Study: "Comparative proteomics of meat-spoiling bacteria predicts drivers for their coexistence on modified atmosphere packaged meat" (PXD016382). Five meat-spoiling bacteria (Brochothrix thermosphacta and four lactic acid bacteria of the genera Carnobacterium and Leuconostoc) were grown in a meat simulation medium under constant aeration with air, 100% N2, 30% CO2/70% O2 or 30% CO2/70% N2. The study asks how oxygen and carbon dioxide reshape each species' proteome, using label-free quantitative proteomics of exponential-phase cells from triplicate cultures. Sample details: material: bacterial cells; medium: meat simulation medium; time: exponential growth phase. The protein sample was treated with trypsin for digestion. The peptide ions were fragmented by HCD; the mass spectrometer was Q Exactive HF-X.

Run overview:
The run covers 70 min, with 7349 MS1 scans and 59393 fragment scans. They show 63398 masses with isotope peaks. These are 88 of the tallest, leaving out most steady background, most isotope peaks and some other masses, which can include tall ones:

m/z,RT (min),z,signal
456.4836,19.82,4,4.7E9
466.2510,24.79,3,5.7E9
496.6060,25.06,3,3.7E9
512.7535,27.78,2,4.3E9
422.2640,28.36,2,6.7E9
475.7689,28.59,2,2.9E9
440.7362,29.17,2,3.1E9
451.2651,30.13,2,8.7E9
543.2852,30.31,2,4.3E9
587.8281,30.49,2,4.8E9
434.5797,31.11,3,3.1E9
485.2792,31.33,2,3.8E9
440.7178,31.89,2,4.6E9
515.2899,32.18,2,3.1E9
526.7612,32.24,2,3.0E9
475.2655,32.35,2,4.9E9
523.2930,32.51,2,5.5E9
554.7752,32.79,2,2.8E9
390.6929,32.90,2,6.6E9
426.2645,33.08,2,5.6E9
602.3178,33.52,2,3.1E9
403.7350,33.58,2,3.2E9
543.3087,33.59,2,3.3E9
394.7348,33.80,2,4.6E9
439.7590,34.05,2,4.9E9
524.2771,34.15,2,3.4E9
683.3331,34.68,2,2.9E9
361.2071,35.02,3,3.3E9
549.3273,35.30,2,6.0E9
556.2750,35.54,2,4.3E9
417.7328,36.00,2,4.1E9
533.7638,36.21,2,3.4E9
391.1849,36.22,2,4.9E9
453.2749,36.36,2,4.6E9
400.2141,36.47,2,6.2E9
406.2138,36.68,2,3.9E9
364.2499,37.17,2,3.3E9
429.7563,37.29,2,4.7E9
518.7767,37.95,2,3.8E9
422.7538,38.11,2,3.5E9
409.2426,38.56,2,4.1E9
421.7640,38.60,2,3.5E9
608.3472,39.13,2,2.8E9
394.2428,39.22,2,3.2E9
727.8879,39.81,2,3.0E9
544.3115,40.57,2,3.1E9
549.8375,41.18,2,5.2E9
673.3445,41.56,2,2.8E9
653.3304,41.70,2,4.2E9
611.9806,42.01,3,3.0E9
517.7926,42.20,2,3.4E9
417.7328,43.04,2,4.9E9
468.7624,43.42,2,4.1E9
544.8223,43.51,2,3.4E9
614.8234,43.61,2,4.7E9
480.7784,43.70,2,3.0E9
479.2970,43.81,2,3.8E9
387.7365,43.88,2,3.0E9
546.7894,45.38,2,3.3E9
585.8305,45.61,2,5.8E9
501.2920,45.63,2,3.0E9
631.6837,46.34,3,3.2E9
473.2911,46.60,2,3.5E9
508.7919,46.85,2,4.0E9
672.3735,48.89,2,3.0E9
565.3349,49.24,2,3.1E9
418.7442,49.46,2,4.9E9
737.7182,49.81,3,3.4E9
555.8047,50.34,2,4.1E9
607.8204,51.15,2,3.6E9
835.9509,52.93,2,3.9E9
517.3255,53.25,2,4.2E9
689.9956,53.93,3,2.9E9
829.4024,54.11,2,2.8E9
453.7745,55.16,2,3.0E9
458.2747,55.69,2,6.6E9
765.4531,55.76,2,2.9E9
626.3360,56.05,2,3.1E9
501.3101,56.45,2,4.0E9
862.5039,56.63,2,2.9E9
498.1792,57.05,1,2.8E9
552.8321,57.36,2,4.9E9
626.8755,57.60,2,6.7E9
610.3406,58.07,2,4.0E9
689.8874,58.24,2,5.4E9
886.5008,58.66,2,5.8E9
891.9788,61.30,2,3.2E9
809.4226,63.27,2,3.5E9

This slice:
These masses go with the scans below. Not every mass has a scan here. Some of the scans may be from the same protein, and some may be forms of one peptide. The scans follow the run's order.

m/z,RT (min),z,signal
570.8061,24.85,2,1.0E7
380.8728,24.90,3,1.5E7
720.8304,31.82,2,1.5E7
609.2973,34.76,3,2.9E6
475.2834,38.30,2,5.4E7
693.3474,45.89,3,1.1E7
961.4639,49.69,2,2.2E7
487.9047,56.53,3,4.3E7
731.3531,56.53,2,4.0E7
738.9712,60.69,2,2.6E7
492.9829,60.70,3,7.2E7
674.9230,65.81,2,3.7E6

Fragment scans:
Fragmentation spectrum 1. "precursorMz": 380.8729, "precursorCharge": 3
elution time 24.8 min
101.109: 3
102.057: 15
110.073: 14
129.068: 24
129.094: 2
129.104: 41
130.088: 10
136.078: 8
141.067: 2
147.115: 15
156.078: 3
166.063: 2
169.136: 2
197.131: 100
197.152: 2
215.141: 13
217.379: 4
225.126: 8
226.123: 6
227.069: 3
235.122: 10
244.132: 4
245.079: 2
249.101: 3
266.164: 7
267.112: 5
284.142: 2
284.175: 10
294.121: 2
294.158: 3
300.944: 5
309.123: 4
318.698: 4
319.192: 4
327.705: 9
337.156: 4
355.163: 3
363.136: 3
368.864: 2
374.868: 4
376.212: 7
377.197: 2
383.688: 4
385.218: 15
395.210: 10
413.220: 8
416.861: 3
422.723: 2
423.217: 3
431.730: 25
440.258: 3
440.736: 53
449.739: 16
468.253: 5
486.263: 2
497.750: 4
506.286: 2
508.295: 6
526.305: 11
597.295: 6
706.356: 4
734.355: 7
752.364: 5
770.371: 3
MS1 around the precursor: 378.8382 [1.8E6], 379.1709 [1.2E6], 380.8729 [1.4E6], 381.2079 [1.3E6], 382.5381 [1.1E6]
Best candidate: EIEDKIEHK (high, 99%)
From: Quinone-dependent D-lactate dehydrogenase (dld, A0A9Q3SYC7)
Explained peaks:
101.109: 3 "imm. K"
102.057: 15 "a1"
110.073: 14 "imm. H"
129.068: 24 "?"
129.094: 2 "?"
129.104: 41 "y1-H2O"
130.088: 10 "y1-NH3"
136.078: 8 "?"
141.067: 2 "?"
147.115: 15 "y1"
156.078: 3 "?"
166.063: 2 "?"
169.136: 2 "?"
197.131: 100 "?"
197.152: 2 "?"
215.141: 13 "a2"
217.379: 4 "?"
225.126: 8 "b2-H2O"
226.123: 6 "?"
227.069: 3 "int(ED-H2O)"
235.122: 10 "?"
244.132: 4 "int(DK)"
245.079: 2 "int(ED)"
249.101: 3 "int(EH-H2O)"
266.164: 7 "y2-H2O"
267.112: 5 "int(EH)"
284.142: 2 "?"
284.175: 10 "y2"
294.121: 2 "?"
294.158: 3 "?"
300.944: 5 "?"
309.123: 4 "?"
318.698: 4 "y5-H2O++"
319.192: 4 "y5-NH3++"
327.705: 9 "y5++"
337.156: 4 "?"
355.163: 3 "?"
363.136: 3 "?"
368.864: 2 "?"
374.868: 4 "prec-H2O+++"
376.212: 7 "y6-H2O++"
377.197: 2 "?"
383.688: 4 "?"
385.218: 15 "y6++"
395.210: 10 "y3-H2O"
413.220: 8 "y3"
416.861: 3 "?"
422.723: 2 "?"
423.217: 3 "?"
431.730: 25 "?"
440.258: 3 "?"
440.736: 53 "y7-H2O++"
449.739: 16 "y7++"
468.253: 5 "?"
486.263: 2 "int(IEDK)"
497.750: 4 "b8++"
506.286: 2 "y8++"
508.295: 6 "y4-H2O"
526.305: 11 "y4"
597.295: 6 "b5-H2O"
706.356: 4 "?"
734.355: 7 "?"
752.364: 5 "?"
770.371: 3 "?"

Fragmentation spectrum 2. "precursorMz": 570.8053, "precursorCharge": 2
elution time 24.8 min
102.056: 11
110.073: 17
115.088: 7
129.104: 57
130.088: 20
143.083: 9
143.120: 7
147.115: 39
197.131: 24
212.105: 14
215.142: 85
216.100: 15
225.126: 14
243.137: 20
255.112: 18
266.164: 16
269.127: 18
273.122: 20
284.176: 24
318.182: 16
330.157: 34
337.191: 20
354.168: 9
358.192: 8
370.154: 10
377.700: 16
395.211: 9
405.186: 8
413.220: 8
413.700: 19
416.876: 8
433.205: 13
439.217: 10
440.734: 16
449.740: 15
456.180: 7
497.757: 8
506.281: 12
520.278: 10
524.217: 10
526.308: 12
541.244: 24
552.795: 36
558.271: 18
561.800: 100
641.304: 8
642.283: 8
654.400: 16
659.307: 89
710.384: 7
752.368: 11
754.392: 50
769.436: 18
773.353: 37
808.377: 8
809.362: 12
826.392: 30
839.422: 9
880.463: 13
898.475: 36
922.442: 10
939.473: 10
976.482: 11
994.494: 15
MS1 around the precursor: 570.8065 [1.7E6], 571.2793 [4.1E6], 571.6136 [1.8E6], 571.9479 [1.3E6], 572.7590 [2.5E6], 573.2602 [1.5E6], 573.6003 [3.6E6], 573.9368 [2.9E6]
The same neutral mass as scan 1, in a different charge state and at about the same time. Shared peaks include scan 1's b8++, y1, y2, y3, y4, y7++ and y8++.
Best candidate: EIEDKIEHK (high, 99%)
From: Quinone-dependent D-lactate dehydrogenase (dld, A0A9Q3SYC7)
Explained peaks:
102.056: 11 "a1"
110.073: 17 "imm. H"
115.088: 7 "?"
129.104: 57 "y1-H2O"
130.088: 20 "y1-NH3"
143.083: 9 "?"
143.120: 7 "?"
147.115: 39 "y1"
197.131: 24 "?"
212.105: 14 "?"
215.142: 85 "a2"
216.100: 15 "?"
225.126: 14 "b2-H2O"
243.137: 20 "b2"
255.112: 18 "?"
266.164: 16 "y2-H2O"
269.127: 18 "?"
273.122: 20 "?"
284.176: 24 "y2"
318.182: 16 "?"
330.157: 34 "?"
337.191: 20 "?"
354.168: 9 "b3-H2O"
358.192: 8 "?"
370.154: 10 "?"
377.700: 16 "?"
395.211: 9 "y3-H2O"
405.186: 8 "?"
413.220: 8 "y3"
413.700: 19 "?"
416.876: 8 "?"
433.205: 13 "?"
439.217: 10 "?"
440.734: 16 "y7-H2O++"
449.740: 15 "y7++"
456.180: 7 "?"
497.757: 8 "b8++"
506.281: 12 "y8++"
520.278: 10 "?"
524.217: 10 "?"
526.308: 12 "y4"
541.244: 24 "?"
552.795: 36 "?"
558.271: 18 "?"
561.800: 100 "prec-H2O++"
641.304: 8 "?"
642.283: 8 "?"
654.400: 16 "y5"
659.307: 89 "?"
710.384: 7 "b6-H2O"
752.368: 11 "?"
754.392: 50 "?"
769.436: 18 "y6"
773.353: 37 "?"
808.377: 8 "?"
809.362: 12 "?"
826.392: 30 "?"
839.422: 9 "b7-H2O"
880.463: 13 "y7-H2O"
898.475: 36 "y7"
922.442: 10 "?"
939.473: 10 "?"
976.482: 11 "b8-H2O"
994.494: 15 "b8"

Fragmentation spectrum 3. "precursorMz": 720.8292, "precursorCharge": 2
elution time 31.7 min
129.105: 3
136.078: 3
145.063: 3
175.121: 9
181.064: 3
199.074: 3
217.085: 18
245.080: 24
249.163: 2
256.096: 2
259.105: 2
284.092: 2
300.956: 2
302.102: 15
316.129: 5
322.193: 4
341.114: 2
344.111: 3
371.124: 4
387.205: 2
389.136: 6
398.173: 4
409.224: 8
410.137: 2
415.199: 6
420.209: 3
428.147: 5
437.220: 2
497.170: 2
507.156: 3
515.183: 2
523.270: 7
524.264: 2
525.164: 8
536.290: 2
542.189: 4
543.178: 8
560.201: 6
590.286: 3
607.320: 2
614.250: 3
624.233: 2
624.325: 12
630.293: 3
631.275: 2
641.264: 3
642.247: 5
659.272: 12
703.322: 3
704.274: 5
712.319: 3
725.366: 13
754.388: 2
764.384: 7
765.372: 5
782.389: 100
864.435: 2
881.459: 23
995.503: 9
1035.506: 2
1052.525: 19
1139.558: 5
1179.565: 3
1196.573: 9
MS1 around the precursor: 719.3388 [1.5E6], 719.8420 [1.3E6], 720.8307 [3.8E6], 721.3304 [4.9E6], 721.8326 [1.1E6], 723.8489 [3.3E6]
Best candidate: DEGSGNVGTTNSFR (high, 99%)
From: Glycerol-3-phosphate acyltransferase (plsY, A0A9Q3XSL9)
Explained peaks:
129.105: 3 "?"
136.078: 3 "?"
145.063: 3 "int(GS)"
175.121: 9 "y1"
181.064: 3 "?"
199.074: 3 "?"
217.085: 18 "a2"
245.080: 24 "b2"
249.163: 2 "?"
256.096: 2 "?"
259.105: 2 "int(SGN)"
284.092: 2 "b3-H2O"
300.956: 2 "?"
302.102: 15 "b3"
316.129: 5 "int(GSGN)"
322.193: 4 "y2"
341.114: 2 "?"
344.111: 3 "?"
371.124: 4 "b4-H2O"
387.205: 2 "?"
389.136: 6 "b4"
398.173: 4 "?"
409.224: 8 "y3"
410.137: 2 "?"
415.199: 6 "?"
420.209: 3 "?"
428.147: 5 "b5-H2O"
437.220: 2 "?"
497.170: 2 "?"
507.156: 3 "?"
515.183: 2 "?"
523.270: 7 "y4"
524.264: 2 "?"
525.164: 8 "?"
536.290: 2 "?"
542.189: 4 "b6-H2O"
543.178: 8 "b6-NH3"
560.201: 6 "b6"
590.286: 3 "y12-NH3++"
607.320: 2 "?"
614.250: 3 "?"
624.233: 2 "?"
624.325: 12 "?"
630.293: 3 "?"
631.275: 2 "a7"
641.264: 3 "b7-H2O"
642.247: 5 "b7-NH3"
659.272: 12 "b7"
703.322: 3 "?"
704.274: 5 "?"
712.319: 3 "prec-NH3++"
725.366: 13 "y6"
754.388: 2 "?"
764.384: 7 "y7-H2O"
765.372: 5 "?"
782.389: 100 "y7"
864.435: 2 "y8-NH3"
881.459: 23 "y8"
995.503: 9 "y9"
1035.506: 2 "y10-NH3"
1052.525: 19 "y10"
1139.558: 5 "y11"
1179.565: 3 "?"
1196.573: 9 "y12"

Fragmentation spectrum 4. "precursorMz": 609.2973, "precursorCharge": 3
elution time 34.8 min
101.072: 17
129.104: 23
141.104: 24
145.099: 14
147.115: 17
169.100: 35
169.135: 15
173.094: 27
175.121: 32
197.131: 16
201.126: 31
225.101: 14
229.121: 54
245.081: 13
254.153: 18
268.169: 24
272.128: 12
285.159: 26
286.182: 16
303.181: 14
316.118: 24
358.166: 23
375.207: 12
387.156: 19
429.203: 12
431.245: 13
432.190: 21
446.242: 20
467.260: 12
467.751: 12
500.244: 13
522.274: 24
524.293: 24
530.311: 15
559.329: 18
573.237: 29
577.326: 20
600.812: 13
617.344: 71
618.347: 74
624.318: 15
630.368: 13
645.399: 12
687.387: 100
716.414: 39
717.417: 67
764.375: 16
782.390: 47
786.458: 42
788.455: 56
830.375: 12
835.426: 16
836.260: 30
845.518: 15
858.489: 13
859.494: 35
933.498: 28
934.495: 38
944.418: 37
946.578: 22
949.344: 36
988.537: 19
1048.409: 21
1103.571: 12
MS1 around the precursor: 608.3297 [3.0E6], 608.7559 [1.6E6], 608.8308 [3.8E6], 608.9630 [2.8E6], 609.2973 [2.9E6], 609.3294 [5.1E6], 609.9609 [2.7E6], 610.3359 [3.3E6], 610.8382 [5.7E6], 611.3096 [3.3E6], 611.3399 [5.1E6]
Best candidate: DIRDEGSGNVGTTNSFR isolated at M+1 (fairly high, 90%)
From: Glycerol-3-phosphate acyltransferase (plsY, A0A9Q3XSL9)
Explained peaks:
101.072: 17 "?"
129.104: 23 "?"
141.104: 24 "?"
145.099: 14 "?"
147.115: 17 "?"
169.100: 35 "?"
169.135: 15 "?"
173.094: 27 "?"
175.121: 32 "y1"
197.131: 16 "?"
201.126: 31 "a2"
225.101: 14 "?"
229.121: 54 "b2"
245.081: 13 "?"
254.153: 18 "?"
268.169: 24 "?"
272.128: 12 "?"
285.159: 26 "?"
286.182: 16 "?"
303.181: 14 "?"
316.118: 24 "?"
358.166: 23 "?"
375.207: 12 "?"
387.156: 19 "?"
429.203: 12 "?"
431.245: 13 "?"
432.190: 21 "?"
446.242: 20 "?"
467.260: 12 "?"
467.751: 12 "?"
500.244: 13 "?"
522.274: 24 "?"
524.293: 24 "?"
530.311: 15 "?"
559.329: 18 "?"
573.237: 29 "?"
577.326: 20 "?"
600.812: 13 "?"
617.344: 71 "?"
618.347: 74 "?"
624.318: 15 "y5"
630.368: 13 "?"
645.399: 12 "?"
687.387: 100 "?"
716.414: 39 "?"
717.417: 67 "?"
764.375: 16 "y7-H2O"
782.390: 47 "y7"
786.458: 42 "?"
788.455: 56 "?"
830.375: 12 "b8"
835.426: 16 "?"
836.260: 30 "?"
845.518: 15 "?"
858.489: 13 "?"
859.494: 35 "?"
933.498: 28 "?"
934.495: 38 "?"
944.418: 37 "b9"
946.578: 22 "?"
949.344: 36 "?"
988.537: 19 "?"
1048.409: 21 "?"
1103.571: 12 "?"

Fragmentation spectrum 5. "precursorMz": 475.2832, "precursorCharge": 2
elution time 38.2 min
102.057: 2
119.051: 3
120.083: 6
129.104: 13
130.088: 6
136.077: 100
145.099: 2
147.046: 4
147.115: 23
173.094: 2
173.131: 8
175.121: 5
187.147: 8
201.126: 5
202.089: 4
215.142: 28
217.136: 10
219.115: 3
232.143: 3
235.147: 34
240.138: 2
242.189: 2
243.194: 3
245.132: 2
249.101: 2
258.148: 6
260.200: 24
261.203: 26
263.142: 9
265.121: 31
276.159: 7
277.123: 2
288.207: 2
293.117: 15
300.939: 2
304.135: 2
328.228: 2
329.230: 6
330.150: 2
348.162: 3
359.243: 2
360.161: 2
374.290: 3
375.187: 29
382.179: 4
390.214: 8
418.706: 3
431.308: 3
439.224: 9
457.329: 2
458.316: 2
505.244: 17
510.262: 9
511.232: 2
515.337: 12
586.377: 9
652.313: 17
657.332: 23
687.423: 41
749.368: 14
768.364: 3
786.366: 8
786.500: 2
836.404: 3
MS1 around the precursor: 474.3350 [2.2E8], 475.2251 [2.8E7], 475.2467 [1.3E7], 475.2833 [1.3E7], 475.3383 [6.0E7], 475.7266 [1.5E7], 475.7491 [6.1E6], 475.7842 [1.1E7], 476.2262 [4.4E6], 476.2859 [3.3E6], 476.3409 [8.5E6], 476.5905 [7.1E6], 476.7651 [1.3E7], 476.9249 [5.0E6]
Best candidate: YVTAGVAIR (high, 99%)
From: Quinone-dependent D-lactate dehydrogenase (dld, A0A9Q3SYC7)
Explained peaks:
102.057: 2 "?"
119.051: 3 "?"
120.083: 6 "?"
129.104: 13 "?"
130.088: 6 "?"
136.077: 100 "imm. Y"
145.099: 2 "?"
147.046: 4 "?"
147.115: 23 "?"
173.094: 2 "?"
173.131: 8 "?"
175.121: 5 "y1"
187.147: 8 "?"
201.126: 5 "?"
202.089: 4 "?"
215.142: 28 "?"
217.136: 10 "?"
219.115: 3 "?"
232.143: 3 "?"
235.147: 34 "a2"
240.138: 2 "?"
242.189: 2 "?"
243.194: 3 "?"
245.132: 2 "b2-H2O"
249.101: 2 "?"
258.148: 6 "?"
260.200: 24 "?"
261.203: 26 "?"
263.142: 9 "b2"
265.121: 31 "?"
276.159: 7 "?"
277.123: 2 "?"
288.207: 2 "y2"
293.117: 15 "?"
300.939: 2 "?"
304.135: 2 "?"
328.228: 2 "?"
329.230: 6 "?"
330.150: 2 "?"
348.162: 3 "?"
359.243: 2 "y3"
360.161: 2 "?"
374.290: 3 "?"
375.187: 29 "?"
382.179: 4 "?"
390.214: 8 "?"
418.706: 3 "?"
431.308: 3 "?"
439.224: 9 "?"
457.329: 2 "?"
458.316: 2 "y4"
505.244: 17 "?"
510.262: 9 "?"
511.232: 2 "?"
515.337: 12 "y5"
586.377: 9 "y6"
652.313: 17 "?"
657.332: 23 "?"
687.423: 41 "y7"
749.368: 14 "?"
768.364: 3 "?"
786.366: 8 "?"
786.500: 2 "y8"
836.404: 3 "?"
Probable second peptide in the scan: ISPFDSAGR (2+, m/z 475.25): 201.126 is b2; 232.143 is y2; 390.214 is y4; 505.244 is y5; 652.313 is y6; 749.368 is y7; 836.404 is y8

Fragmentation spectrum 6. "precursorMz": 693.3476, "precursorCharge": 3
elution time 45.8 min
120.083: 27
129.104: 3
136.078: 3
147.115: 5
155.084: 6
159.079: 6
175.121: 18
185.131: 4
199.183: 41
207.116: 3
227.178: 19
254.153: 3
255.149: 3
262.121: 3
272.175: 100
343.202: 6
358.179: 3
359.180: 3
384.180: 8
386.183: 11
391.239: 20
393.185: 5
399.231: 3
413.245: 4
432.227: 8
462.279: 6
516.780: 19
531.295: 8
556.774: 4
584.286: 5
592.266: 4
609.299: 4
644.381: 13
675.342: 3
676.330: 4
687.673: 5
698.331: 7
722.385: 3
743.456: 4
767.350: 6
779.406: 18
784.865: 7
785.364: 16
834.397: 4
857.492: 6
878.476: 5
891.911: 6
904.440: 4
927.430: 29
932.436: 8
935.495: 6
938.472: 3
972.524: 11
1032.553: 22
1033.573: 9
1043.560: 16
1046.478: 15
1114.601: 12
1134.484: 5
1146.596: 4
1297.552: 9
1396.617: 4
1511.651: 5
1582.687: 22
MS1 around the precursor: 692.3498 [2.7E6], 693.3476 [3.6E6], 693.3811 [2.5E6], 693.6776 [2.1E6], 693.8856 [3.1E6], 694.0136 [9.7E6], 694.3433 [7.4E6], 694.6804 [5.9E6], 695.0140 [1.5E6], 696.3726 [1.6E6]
Best candidate: RNDPTNSFNPGVGLTTMEK (high, 99%)
From: Quinone-dependent D-lactate dehydrogenase (dld, A0A9Q3SYC7)
Explained peaks:
120.083: 27 "imm. F"
129.104: 3 "y1-H2O"
136.078: 3 "?"
147.115: 5 "y1"
155.084: 6 "?"
159.079: 6 "?"
175.121: 18 "?"
185.131: 4 "?"
199.183: 41 "?"
207.116: 3 "?"
227.178: 19 "?"
254.153: 3 "int(PGV)"
255.149: 3 "?"
262.121: 3 "?"
272.175: 100 "?"
343.202: 6 "?"
358.179: 3 "?"
359.180: 3 "?"
384.180: 8 "b7-H2O++"
386.183: 11 "b3"
391.239: 20 "?"
393.185: 5 "b7++"
399.231: 3 "?"
413.245: 4 "?"
432.227: 8 "?"
462.279: 6 "?"
516.780: 19 "y10++"
531.295: 8 "?"
556.774: 4 "?"
584.286: 5 "b5"
592.266: 4 "y5-NH3"
609.299: 4 "y5"
644.381: 13 "?"
675.342: 3 "?"
676.330: 4 "?"
687.673: 5 "prec-NH3+++"
698.331: 7 "b6"
722.385: 3 "y6"
743.456: 4 "?"
767.350: 6 "b7-H2O"
779.406: 18 "y7"
784.865: 7 "?"
785.364: 16 "b7"
834.397: 4 "?"
857.492: 6 "?"
878.476: 5 "y8"
891.911: 6 "?"
904.440: 4 "y17++"
927.430: 29 "?"
932.436: 8 "b8"
935.495: 6 "y9"
938.472: 3 "?"
972.524: 11 "?"
1032.553: 22 "y10"
1033.573: 9 "?"
1043.560: 16 "?"
1046.478: 15 "b9"
1114.601: 12 "?"
1134.484: 5 "?"
1146.596: 4 "y11"
1297.552: 9 "?"
1396.617: 4 "?"
1511.651: 5 "?"
1582.687: 22 "?"
Probable second peptide in the scan: SALAADNVLVQER (2+, m/z 693.38): 159.079 is b2; 175.121 is y1; 343.202 is b4; 432.227 is y3; 531.295 is y4; 644.381 is y5; 857.492 is y7; 972.524 is y8; 1043.560 is y9; 1114.601 is y10

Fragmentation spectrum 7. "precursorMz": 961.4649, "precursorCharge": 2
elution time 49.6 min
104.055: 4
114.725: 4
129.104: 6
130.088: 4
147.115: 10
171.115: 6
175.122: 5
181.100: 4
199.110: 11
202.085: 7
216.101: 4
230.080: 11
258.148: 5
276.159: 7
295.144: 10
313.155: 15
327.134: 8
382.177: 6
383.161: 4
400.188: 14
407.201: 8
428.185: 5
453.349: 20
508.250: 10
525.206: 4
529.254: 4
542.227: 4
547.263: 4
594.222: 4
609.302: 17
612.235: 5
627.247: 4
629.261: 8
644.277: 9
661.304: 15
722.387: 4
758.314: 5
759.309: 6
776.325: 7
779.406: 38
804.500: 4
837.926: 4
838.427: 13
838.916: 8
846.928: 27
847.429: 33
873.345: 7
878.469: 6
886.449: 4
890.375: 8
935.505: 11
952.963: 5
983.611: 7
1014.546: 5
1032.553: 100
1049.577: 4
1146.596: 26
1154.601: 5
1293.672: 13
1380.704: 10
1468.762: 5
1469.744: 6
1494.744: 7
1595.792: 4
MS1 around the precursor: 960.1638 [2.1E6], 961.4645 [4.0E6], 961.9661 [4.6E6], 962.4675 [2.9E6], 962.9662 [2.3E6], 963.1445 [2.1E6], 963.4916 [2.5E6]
Compared with scan 6, the neutral mass is about 156.11 Da lighter. Recurring here: scan 6's y1, y5, y6, y7, y8, y9, y10 and y11. Moved by the same mass: scan 6's b3 to 230.080 (b2 here), b5 to 428.185 (b4 here), b6 to 542.227 (b5 here), b7 to 629.261 (b6 here), b8 to 776.325 (b7 here).
Best candidate: NDPTNSFNPGVGLTTMEK (high, 99%)
From: Quinone-dependent D-lactate dehydrogenase (dld, A0A9Q3SYC7)
Explained peaks:
104.055: 4 "imm. M"
114.725: 4 "?"
129.104: 6 "y1-H2O"
130.088: 4 "y1-NH3"
147.115: 10 "y1"
171.115: 6 "int(GL)"
175.122: 5 "?"
181.100: 4 "int(PT-H2O)"
199.110: 11 "int(PT)"
202.085: 7 "a2"
216.101: 4 "int(TN)"
230.080: 11 "b2"
258.148: 5 "y2-H2O"
276.159: 7 "y2"
295.144: 10 "int(PTN-H2O)"
313.155: 15 "int(PTN)"
327.134: 8 "b3"
382.177: 6 "?"
383.161: 4 "?"
400.188: 14 "a4"
407.201: 8 "y3"
428.185: 5 "b4"
453.349: 20 "?"
508.250: 10 "y4"
525.206: 4 "b5-NH3"
529.254: 4 "?"
542.227: 4 "b5"
547.263: 4 "?"
594.222: 4 "?"
609.302: 17 "y5"
612.235: 5 "b6-NH3"
627.247: 4 "?"
629.261: 8 "b6"
644.277: 9 "?"
661.304: 15 "int(PTNSFN)"
722.387: 4 "y6"
758.314: 5 "b7-H2O"
759.309: 6 "b7-NH3"
776.325: 7 "b7"
779.406: 38 "y7"
804.500: 4 "?"
837.926: 4 "y16-H2O++"
838.427: 13 "?"
838.916: 8 "?"
846.928: 27 "y16++"
847.429: 33 "y16++ iso1"
873.345: 7 "b8-NH3"
878.469: 6 "y8"
886.449: 4 "?"
890.375: 8 "b8"
935.505: 11 "y9"
952.963: 5 "?"
983.611: 7 "?"
1014.546: 5 "y10-H2O"
1032.553: 100 "y10"
1049.577: 4 "?"
1146.596: 26 "y11"
1154.601: 5 "?"
1293.672: 13 "y12"
1380.704: 10 "y13"
1468.762: 5 "?"
1469.744: 6 "?"
1494.744: 7 "y14"
1595.792: 4 "y15"

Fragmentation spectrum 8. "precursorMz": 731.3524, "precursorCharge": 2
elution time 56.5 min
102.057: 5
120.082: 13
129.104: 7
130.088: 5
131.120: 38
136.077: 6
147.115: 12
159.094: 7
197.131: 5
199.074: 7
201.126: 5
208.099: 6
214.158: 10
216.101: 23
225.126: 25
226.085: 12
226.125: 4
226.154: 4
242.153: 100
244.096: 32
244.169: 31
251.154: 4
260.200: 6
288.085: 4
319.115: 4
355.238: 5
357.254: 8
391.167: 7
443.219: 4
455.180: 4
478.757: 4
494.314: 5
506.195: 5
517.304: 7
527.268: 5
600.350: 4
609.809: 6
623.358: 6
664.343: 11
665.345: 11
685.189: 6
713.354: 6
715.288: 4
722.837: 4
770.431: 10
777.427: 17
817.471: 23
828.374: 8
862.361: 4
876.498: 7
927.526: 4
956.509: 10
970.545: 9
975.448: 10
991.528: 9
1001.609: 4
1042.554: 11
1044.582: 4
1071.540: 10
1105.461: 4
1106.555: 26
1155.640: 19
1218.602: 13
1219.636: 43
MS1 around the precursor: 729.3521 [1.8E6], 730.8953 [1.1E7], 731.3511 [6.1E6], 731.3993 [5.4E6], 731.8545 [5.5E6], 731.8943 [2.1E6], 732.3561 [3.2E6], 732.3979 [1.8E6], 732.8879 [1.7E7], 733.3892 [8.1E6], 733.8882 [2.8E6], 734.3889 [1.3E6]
Best candidate: NEFDWFEHLPK (high, 99%)
From: Quinone-dependent D-lactate dehydrogenase (dld, A0A9Q3SYC7)
Explained peaks:
102.057: 5 "imm. E"
120.082: 13 "imm. F"
129.104: 7 "y1-H2O"
130.088: 5 "y1-NH3"
131.120: 38 "?"
136.077: 6 "?"
147.115: 12 "y1"
159.094: 7 "imm. W"
197.131: 5 "?"
199.074: 7 "?"
201.126: 5 "?"
208.099: 6 "?"
214.158: 10 "?"
216.101: 23 "a2"
225.126: 25 "?"
226.085: 12 "b2-H2O"
226.125: 4 "?"
226.154: 4 "?"
242.153: 100 "?"
244.096: 32 "b2"
244.169: 31 "y2"
251.154: 4 "?"
260.200: 6 "?"
288.085: 4 "?"
319.115: 4 "?"
355.238: 5 "?"
357.254: 8 "y3"
391.167: 7 "b3"
443.219: 4 "?"
455.180: 4 "?"
478.757: 4 "y7++"
494.314: 5 "y4"
506.195: 5 "b4"
517.304: 7 "?"
527.268: 5 "y8-H2O++"
600.350: 4 "?"
609.809: 6 "y9++"
623.358: 6 "y5"
664.343: 11 "?"
665.345: 11 "?"
685.189: 6 "?"
713.354: 6 "?"
715.288: 4 "?"
722.837: 4 "prec-NH3++"
770.431: 10 "y6"
777.427: 17 "?"
817.471: 23 "?"
828.374: 8 "?"
862.361: 4 "?"
876.498: 7 "?"
927.526: 4 "?"
956.509: 10 "y7"
970.545: 9 "?"
975.448: 10 "?"
991.528: 9 "?"
1001.609: 4 "?"
1042.554: 11 "?"
1044.582: 4 "?"
1071.540: 10 "y8"
1105.461: 4 "?"
1106.555: 26 "?"
1155.640: 19 "?"
1218.602: 13 "y9"
1219.636: 43 "?"
Probable second peptide in the scan: LQIDDVLM[+15.9949]QELK (2+, m/z 730.90): 242.153 is b2; 260.200 is y2; 355.238 is b3; 517.304 is y4; 664.343 is y5; 777.427 is y6; 876.498 is y7; 991.528 is y8; 1106.555 is y9; 1219.636 is y10

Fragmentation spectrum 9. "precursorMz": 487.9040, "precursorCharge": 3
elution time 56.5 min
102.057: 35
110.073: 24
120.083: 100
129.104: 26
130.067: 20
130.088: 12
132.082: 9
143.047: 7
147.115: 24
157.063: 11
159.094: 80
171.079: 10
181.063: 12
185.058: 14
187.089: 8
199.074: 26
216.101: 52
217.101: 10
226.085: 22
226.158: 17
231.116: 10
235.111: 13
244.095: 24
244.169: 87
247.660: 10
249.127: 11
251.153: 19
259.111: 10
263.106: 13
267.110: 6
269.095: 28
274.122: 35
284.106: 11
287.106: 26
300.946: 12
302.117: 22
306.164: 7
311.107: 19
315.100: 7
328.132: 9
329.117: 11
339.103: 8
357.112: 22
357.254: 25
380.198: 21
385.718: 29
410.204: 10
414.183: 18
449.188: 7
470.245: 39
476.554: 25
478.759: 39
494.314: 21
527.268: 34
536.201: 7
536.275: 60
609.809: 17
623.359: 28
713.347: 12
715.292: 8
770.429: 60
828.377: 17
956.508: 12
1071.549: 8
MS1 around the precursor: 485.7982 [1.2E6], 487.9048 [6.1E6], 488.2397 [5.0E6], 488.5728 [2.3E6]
The same neutral mass as scan 8, in a different charge state and at about the same time. The peaks in common include scan 8's y3, y4, y5, y6, y7, y7++, y8 and y9++.
Best candidate: NEFDWFEHLPK (high, 99%)
From: Quinone-dependent D-lactate dehydrogenase (dld, A0A9Q3SYC7)
Explained peaks:
102.057: 35 "imm. E"
110.073: 24 "imm. H"
120.083: 100 "imm. F"
129.104: 26 "y1-H2O"
130.067: 20 "?"
130.088: 12 "y1-NH3"
132.082: 9 "?"
143.047: 7 "?"
147.115: 24 "y1"
157.063: 11 "?"
159.094: 80 "imm. W"
171.079: 10 "?"
181.063: 12 "?"
185.058: 14 "?"
187.089: 8 "?"
199.074: 26 "?"
216.101: 52 "a2"
217.101: 10 "?"
226.085: 22 "b2-H2O"
226.158: 17 "y2-H2O"
231.116: 10 "?"
235.111: 13 "int(FD-CO)"
244.095: 24 "b2"
244.169: 87 "y2"
247.660: 10 "y4++"
249.127: 11 "?"
251.153: 19 "int(HL)"
259.111: 10 "?"
263.106: 13 "int(FD)"
267.110: 6 "int(EH)"
269.095: 28 "?"
274.122: 35 "int(DW-CO)"
284.106: 11 "?"
287.106: 26 "?"
300.946: 12 "?"
302.117: 22 "int(DW)"
306.164: 7 "?"
311.107: 19 "?"
315.100: 7 "?"
328.132: 9 "?"
329.117: 11 "?"
339.103: 8 "?"
357.112: 22 "?"
357.254: 25 "y3"
380.198: 21 "int(EHL)"
385.718: 29 "y6++"
410.204: 10 "?"
414.183: 18 "int(FEH)"
449.188: 7 "int(FDW)"
470.245: 39 "y7-NH3++"
476.554: 25 "?"
478.759: 39 "y7++"
494.314: 21 "y4"
527.268: 34 "y8-H2O++"
536.201: 7 "?"
536.275: 60 "y8++"
609.809: 17 "y9++"
623.359: 28 "y5"
713.347: 12 "?"
715.292: 8 "?"
770.429: 60 "y6"
828.377: 17 "?"
956.508: 12 "y7"
1071.549: 8 "y8"

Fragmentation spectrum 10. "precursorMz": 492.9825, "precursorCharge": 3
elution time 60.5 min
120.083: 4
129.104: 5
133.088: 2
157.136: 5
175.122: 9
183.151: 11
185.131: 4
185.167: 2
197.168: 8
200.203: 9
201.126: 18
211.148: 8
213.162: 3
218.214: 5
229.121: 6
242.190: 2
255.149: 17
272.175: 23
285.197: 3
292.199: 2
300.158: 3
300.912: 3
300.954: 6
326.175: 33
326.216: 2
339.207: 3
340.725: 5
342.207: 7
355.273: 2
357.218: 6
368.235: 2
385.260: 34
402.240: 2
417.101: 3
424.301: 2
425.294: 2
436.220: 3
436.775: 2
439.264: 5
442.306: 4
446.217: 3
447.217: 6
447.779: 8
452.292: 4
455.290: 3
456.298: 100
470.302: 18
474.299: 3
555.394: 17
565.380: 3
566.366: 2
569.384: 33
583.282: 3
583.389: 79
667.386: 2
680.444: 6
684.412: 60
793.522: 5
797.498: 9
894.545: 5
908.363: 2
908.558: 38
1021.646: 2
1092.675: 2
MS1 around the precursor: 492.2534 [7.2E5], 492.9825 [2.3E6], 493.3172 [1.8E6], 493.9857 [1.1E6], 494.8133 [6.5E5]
Best candidate: KLDILPLDIALPR (high, 99%)
From: Quinone-dependent D-lactate dehydrogenase (dld, A0A9Q3SYC7)
Explained peaks:
120.083: 4 "?"
129.104: 5 "?"
133.088: 2 "?"
157.136: 5 "int(IA-CO)"
175.122: 9 "y1"
183.151: 11 "int(LP-CO)"
185.131: 4 "int(IA)"
185.167: 2 "?"
197.168: 8 "?"
200.203: 9 "?"
201.126: 18 "int(LD-CO)"
211.148: 8 "int(LP)"
213.162: 3 "?"
218.214: 5 "?"
229.121: 6 "int(LD)"
242.190: 2 "b2"
255.149: 17 "y2-NH3"
272.175: 23 "y2"
285.197: 3 "y5++"
292.199: 2 "b5++"
300.158: 3 "int(DIA)"
300.912: 3 "?"
300.954: 6 "?"
326.175: 33 "int(PLD)"
326.216: 2 "?"
339.207: 3 "b3-H2O"
340.725: 5 "b6++"
342.207: 7 "int(LDI)"
355.273: 2 "?"
357.218: 6 "b3"
368.235: 2 "y3-NH3"
385.260: 34 "y3"
402.240: 2 "?"
417.101: 3 "?"
424.301: 2 "?"
425.294: 2 "?"
436.220: 3 "?"
436.775: 2 "?"
439.264: 5 "int(DILP)"
442.306: 4 "a4"
446.217: 3 "?"
447.217: 6 "?"
447.779: 8 "y8++"
452.292: 4 "b4-H2O"
455.290: 3 "int(LDIL)"
456.298: 100 "y4"
470.302: 18 "b4"
474.299: 3 "?"
555.394: 17 "a5"
565.380: 3 "b5-H2O"
566.366: 2 "b5-NH3"
569.384: 33 "y5"
583.282: 3 "?"
583.389: 79 "b5"
667.386: 2 "y6-NH3"
680.444: 6 "b6"
684.412: 60 "y6"
793.522: 5 "b7"
797.498: 9 "y7"
894.545: 5 "y8"
908.363: 2 "?"
908.558: 38 "b8"
1021.646: 2 "b9"
1092.675: 2 "b10"

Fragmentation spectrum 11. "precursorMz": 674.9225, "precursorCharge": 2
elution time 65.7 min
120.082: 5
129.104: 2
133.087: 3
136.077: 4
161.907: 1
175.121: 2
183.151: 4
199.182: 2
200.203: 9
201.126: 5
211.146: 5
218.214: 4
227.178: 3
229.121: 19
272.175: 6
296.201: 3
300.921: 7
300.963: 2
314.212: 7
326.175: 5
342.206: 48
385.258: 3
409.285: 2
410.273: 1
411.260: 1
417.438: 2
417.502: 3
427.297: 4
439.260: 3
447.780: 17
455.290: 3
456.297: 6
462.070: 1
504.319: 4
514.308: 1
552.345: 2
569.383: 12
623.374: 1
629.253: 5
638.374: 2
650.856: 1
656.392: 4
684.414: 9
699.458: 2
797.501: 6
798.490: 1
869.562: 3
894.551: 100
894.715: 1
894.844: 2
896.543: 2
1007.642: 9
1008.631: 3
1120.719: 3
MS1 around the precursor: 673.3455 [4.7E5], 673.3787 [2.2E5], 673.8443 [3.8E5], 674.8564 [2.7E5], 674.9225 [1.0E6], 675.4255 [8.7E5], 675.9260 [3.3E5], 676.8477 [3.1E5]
Relative to scan 10, this peptide measures about 128.10 Da lighter. Shared peaks include that scan's y2, y3, y4, y5, y6, y7, y8 and y8++. Shifted by that mass: scan 10's b3 to 229.121 (b2 here), b4 to 342.206 (b3 here), b5 to 455.290 (b4 here), b6 to 552.345 (b5 here).
Best candidate: LDILPLDIALPR (high, 99%)
From: Quinone-dependent D-lactate dehydrogenase (dld, A0A9Q3SYC7)
Explained peaks:
120.082: 5 "?"
129.104: 2 "?"
133.087: 3 "?"
136.077: 4 "?"
161.907: 1 "?"
175.121: 2 "y1"
183.151: 4 "int(LP-CO)"
199.182: 2 "int(IL-CO)"
200.203: 9 "?"
201.126: 5 "a2"
211.146: 5 "int(LP)"
218.214: 4 "?"
227.178: 3 "int(IL)"
229.121: 19 "b2"
272.175: 6 "y2"
296.201: 3 "?"
300.921: 7 "?"
300.963: 2 "?"
314.212: 7 "a3"
326.175: 5 "int(PLD)"
342.206: 48 "b3"
385.258: 3 "y3"
409.285: 2 "?"
410.273: 1 "?"
411.260: 1 "?"
417.438: 2 "?"
417.502: 3 "?"
427.297: 4 "a4"
439.260: 3 "y8-NH3++"
447.780: 17 "y8++"
455.290: 3 "b4"
456.297: 6 "y4"
462.070: 1 "?"
504.319: 4 "y9++"
514.308: 1 "?"
552.345: 2 "b5"
569.383: 12 "y5"
623.374: 1 "?"
629.253: 5 "?"
638.374: 2 "?"
650.856: 1 "?"
656.392: 4 "?"
684.414: 9 "y6"
699.458: 2 "?"
797.501: 6 "y7"
798.490: 1 "?"
869.562: 3 "?"
894.551: 100 "y8"
894.715: 1 "?"
894.844: 2 "?"
896.543: 2 "?"
1007.642: 9 "y9"
1008.631: 3 "?"
1120.719: 3 "y10"

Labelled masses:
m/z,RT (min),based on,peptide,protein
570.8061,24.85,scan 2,EIEDKIEHK,dld
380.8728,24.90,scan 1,EIEDKIEHK,dld
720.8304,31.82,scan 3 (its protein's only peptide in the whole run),DEGSGNVGTTNSFR,plsY (rests on one peptide)
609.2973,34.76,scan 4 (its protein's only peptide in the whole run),DIRDEGSGNVGTTNSFR isolated at M+1,plsY (rests on one peptide)
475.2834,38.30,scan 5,YVTAGVAIR,dld
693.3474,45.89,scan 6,RNDPTNSFNPGVGLTTMEK,dld
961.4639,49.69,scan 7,NDPTNSFNPGVGLTTMEK,dld
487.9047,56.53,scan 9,NEFDWFEHLPK,dld
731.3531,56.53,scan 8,NEFDWFEHLPK,dld
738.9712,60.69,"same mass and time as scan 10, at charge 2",KLDILPLDIALPR,dld
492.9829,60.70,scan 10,KLDILPLDIALPR,dld
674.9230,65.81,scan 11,LDILPLDIALPR,dld

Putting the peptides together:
- Scans 1, 2, 5, 6, 7, 8, 9, 10 and 11: 7 peptides of Quinone-dependent D-lactate dehydrogenase (dld, A0A9Q3SYC7). These scans cover residues 426-434, 443-475 and 538-556 of its 561 residues.
- Scans 3 and 4: 2 peptides of Glycerol-3-phosphate acyltransferase (plsY, A0A9Q3XSL9). These scans cover residues 31-47 of its 205 residues.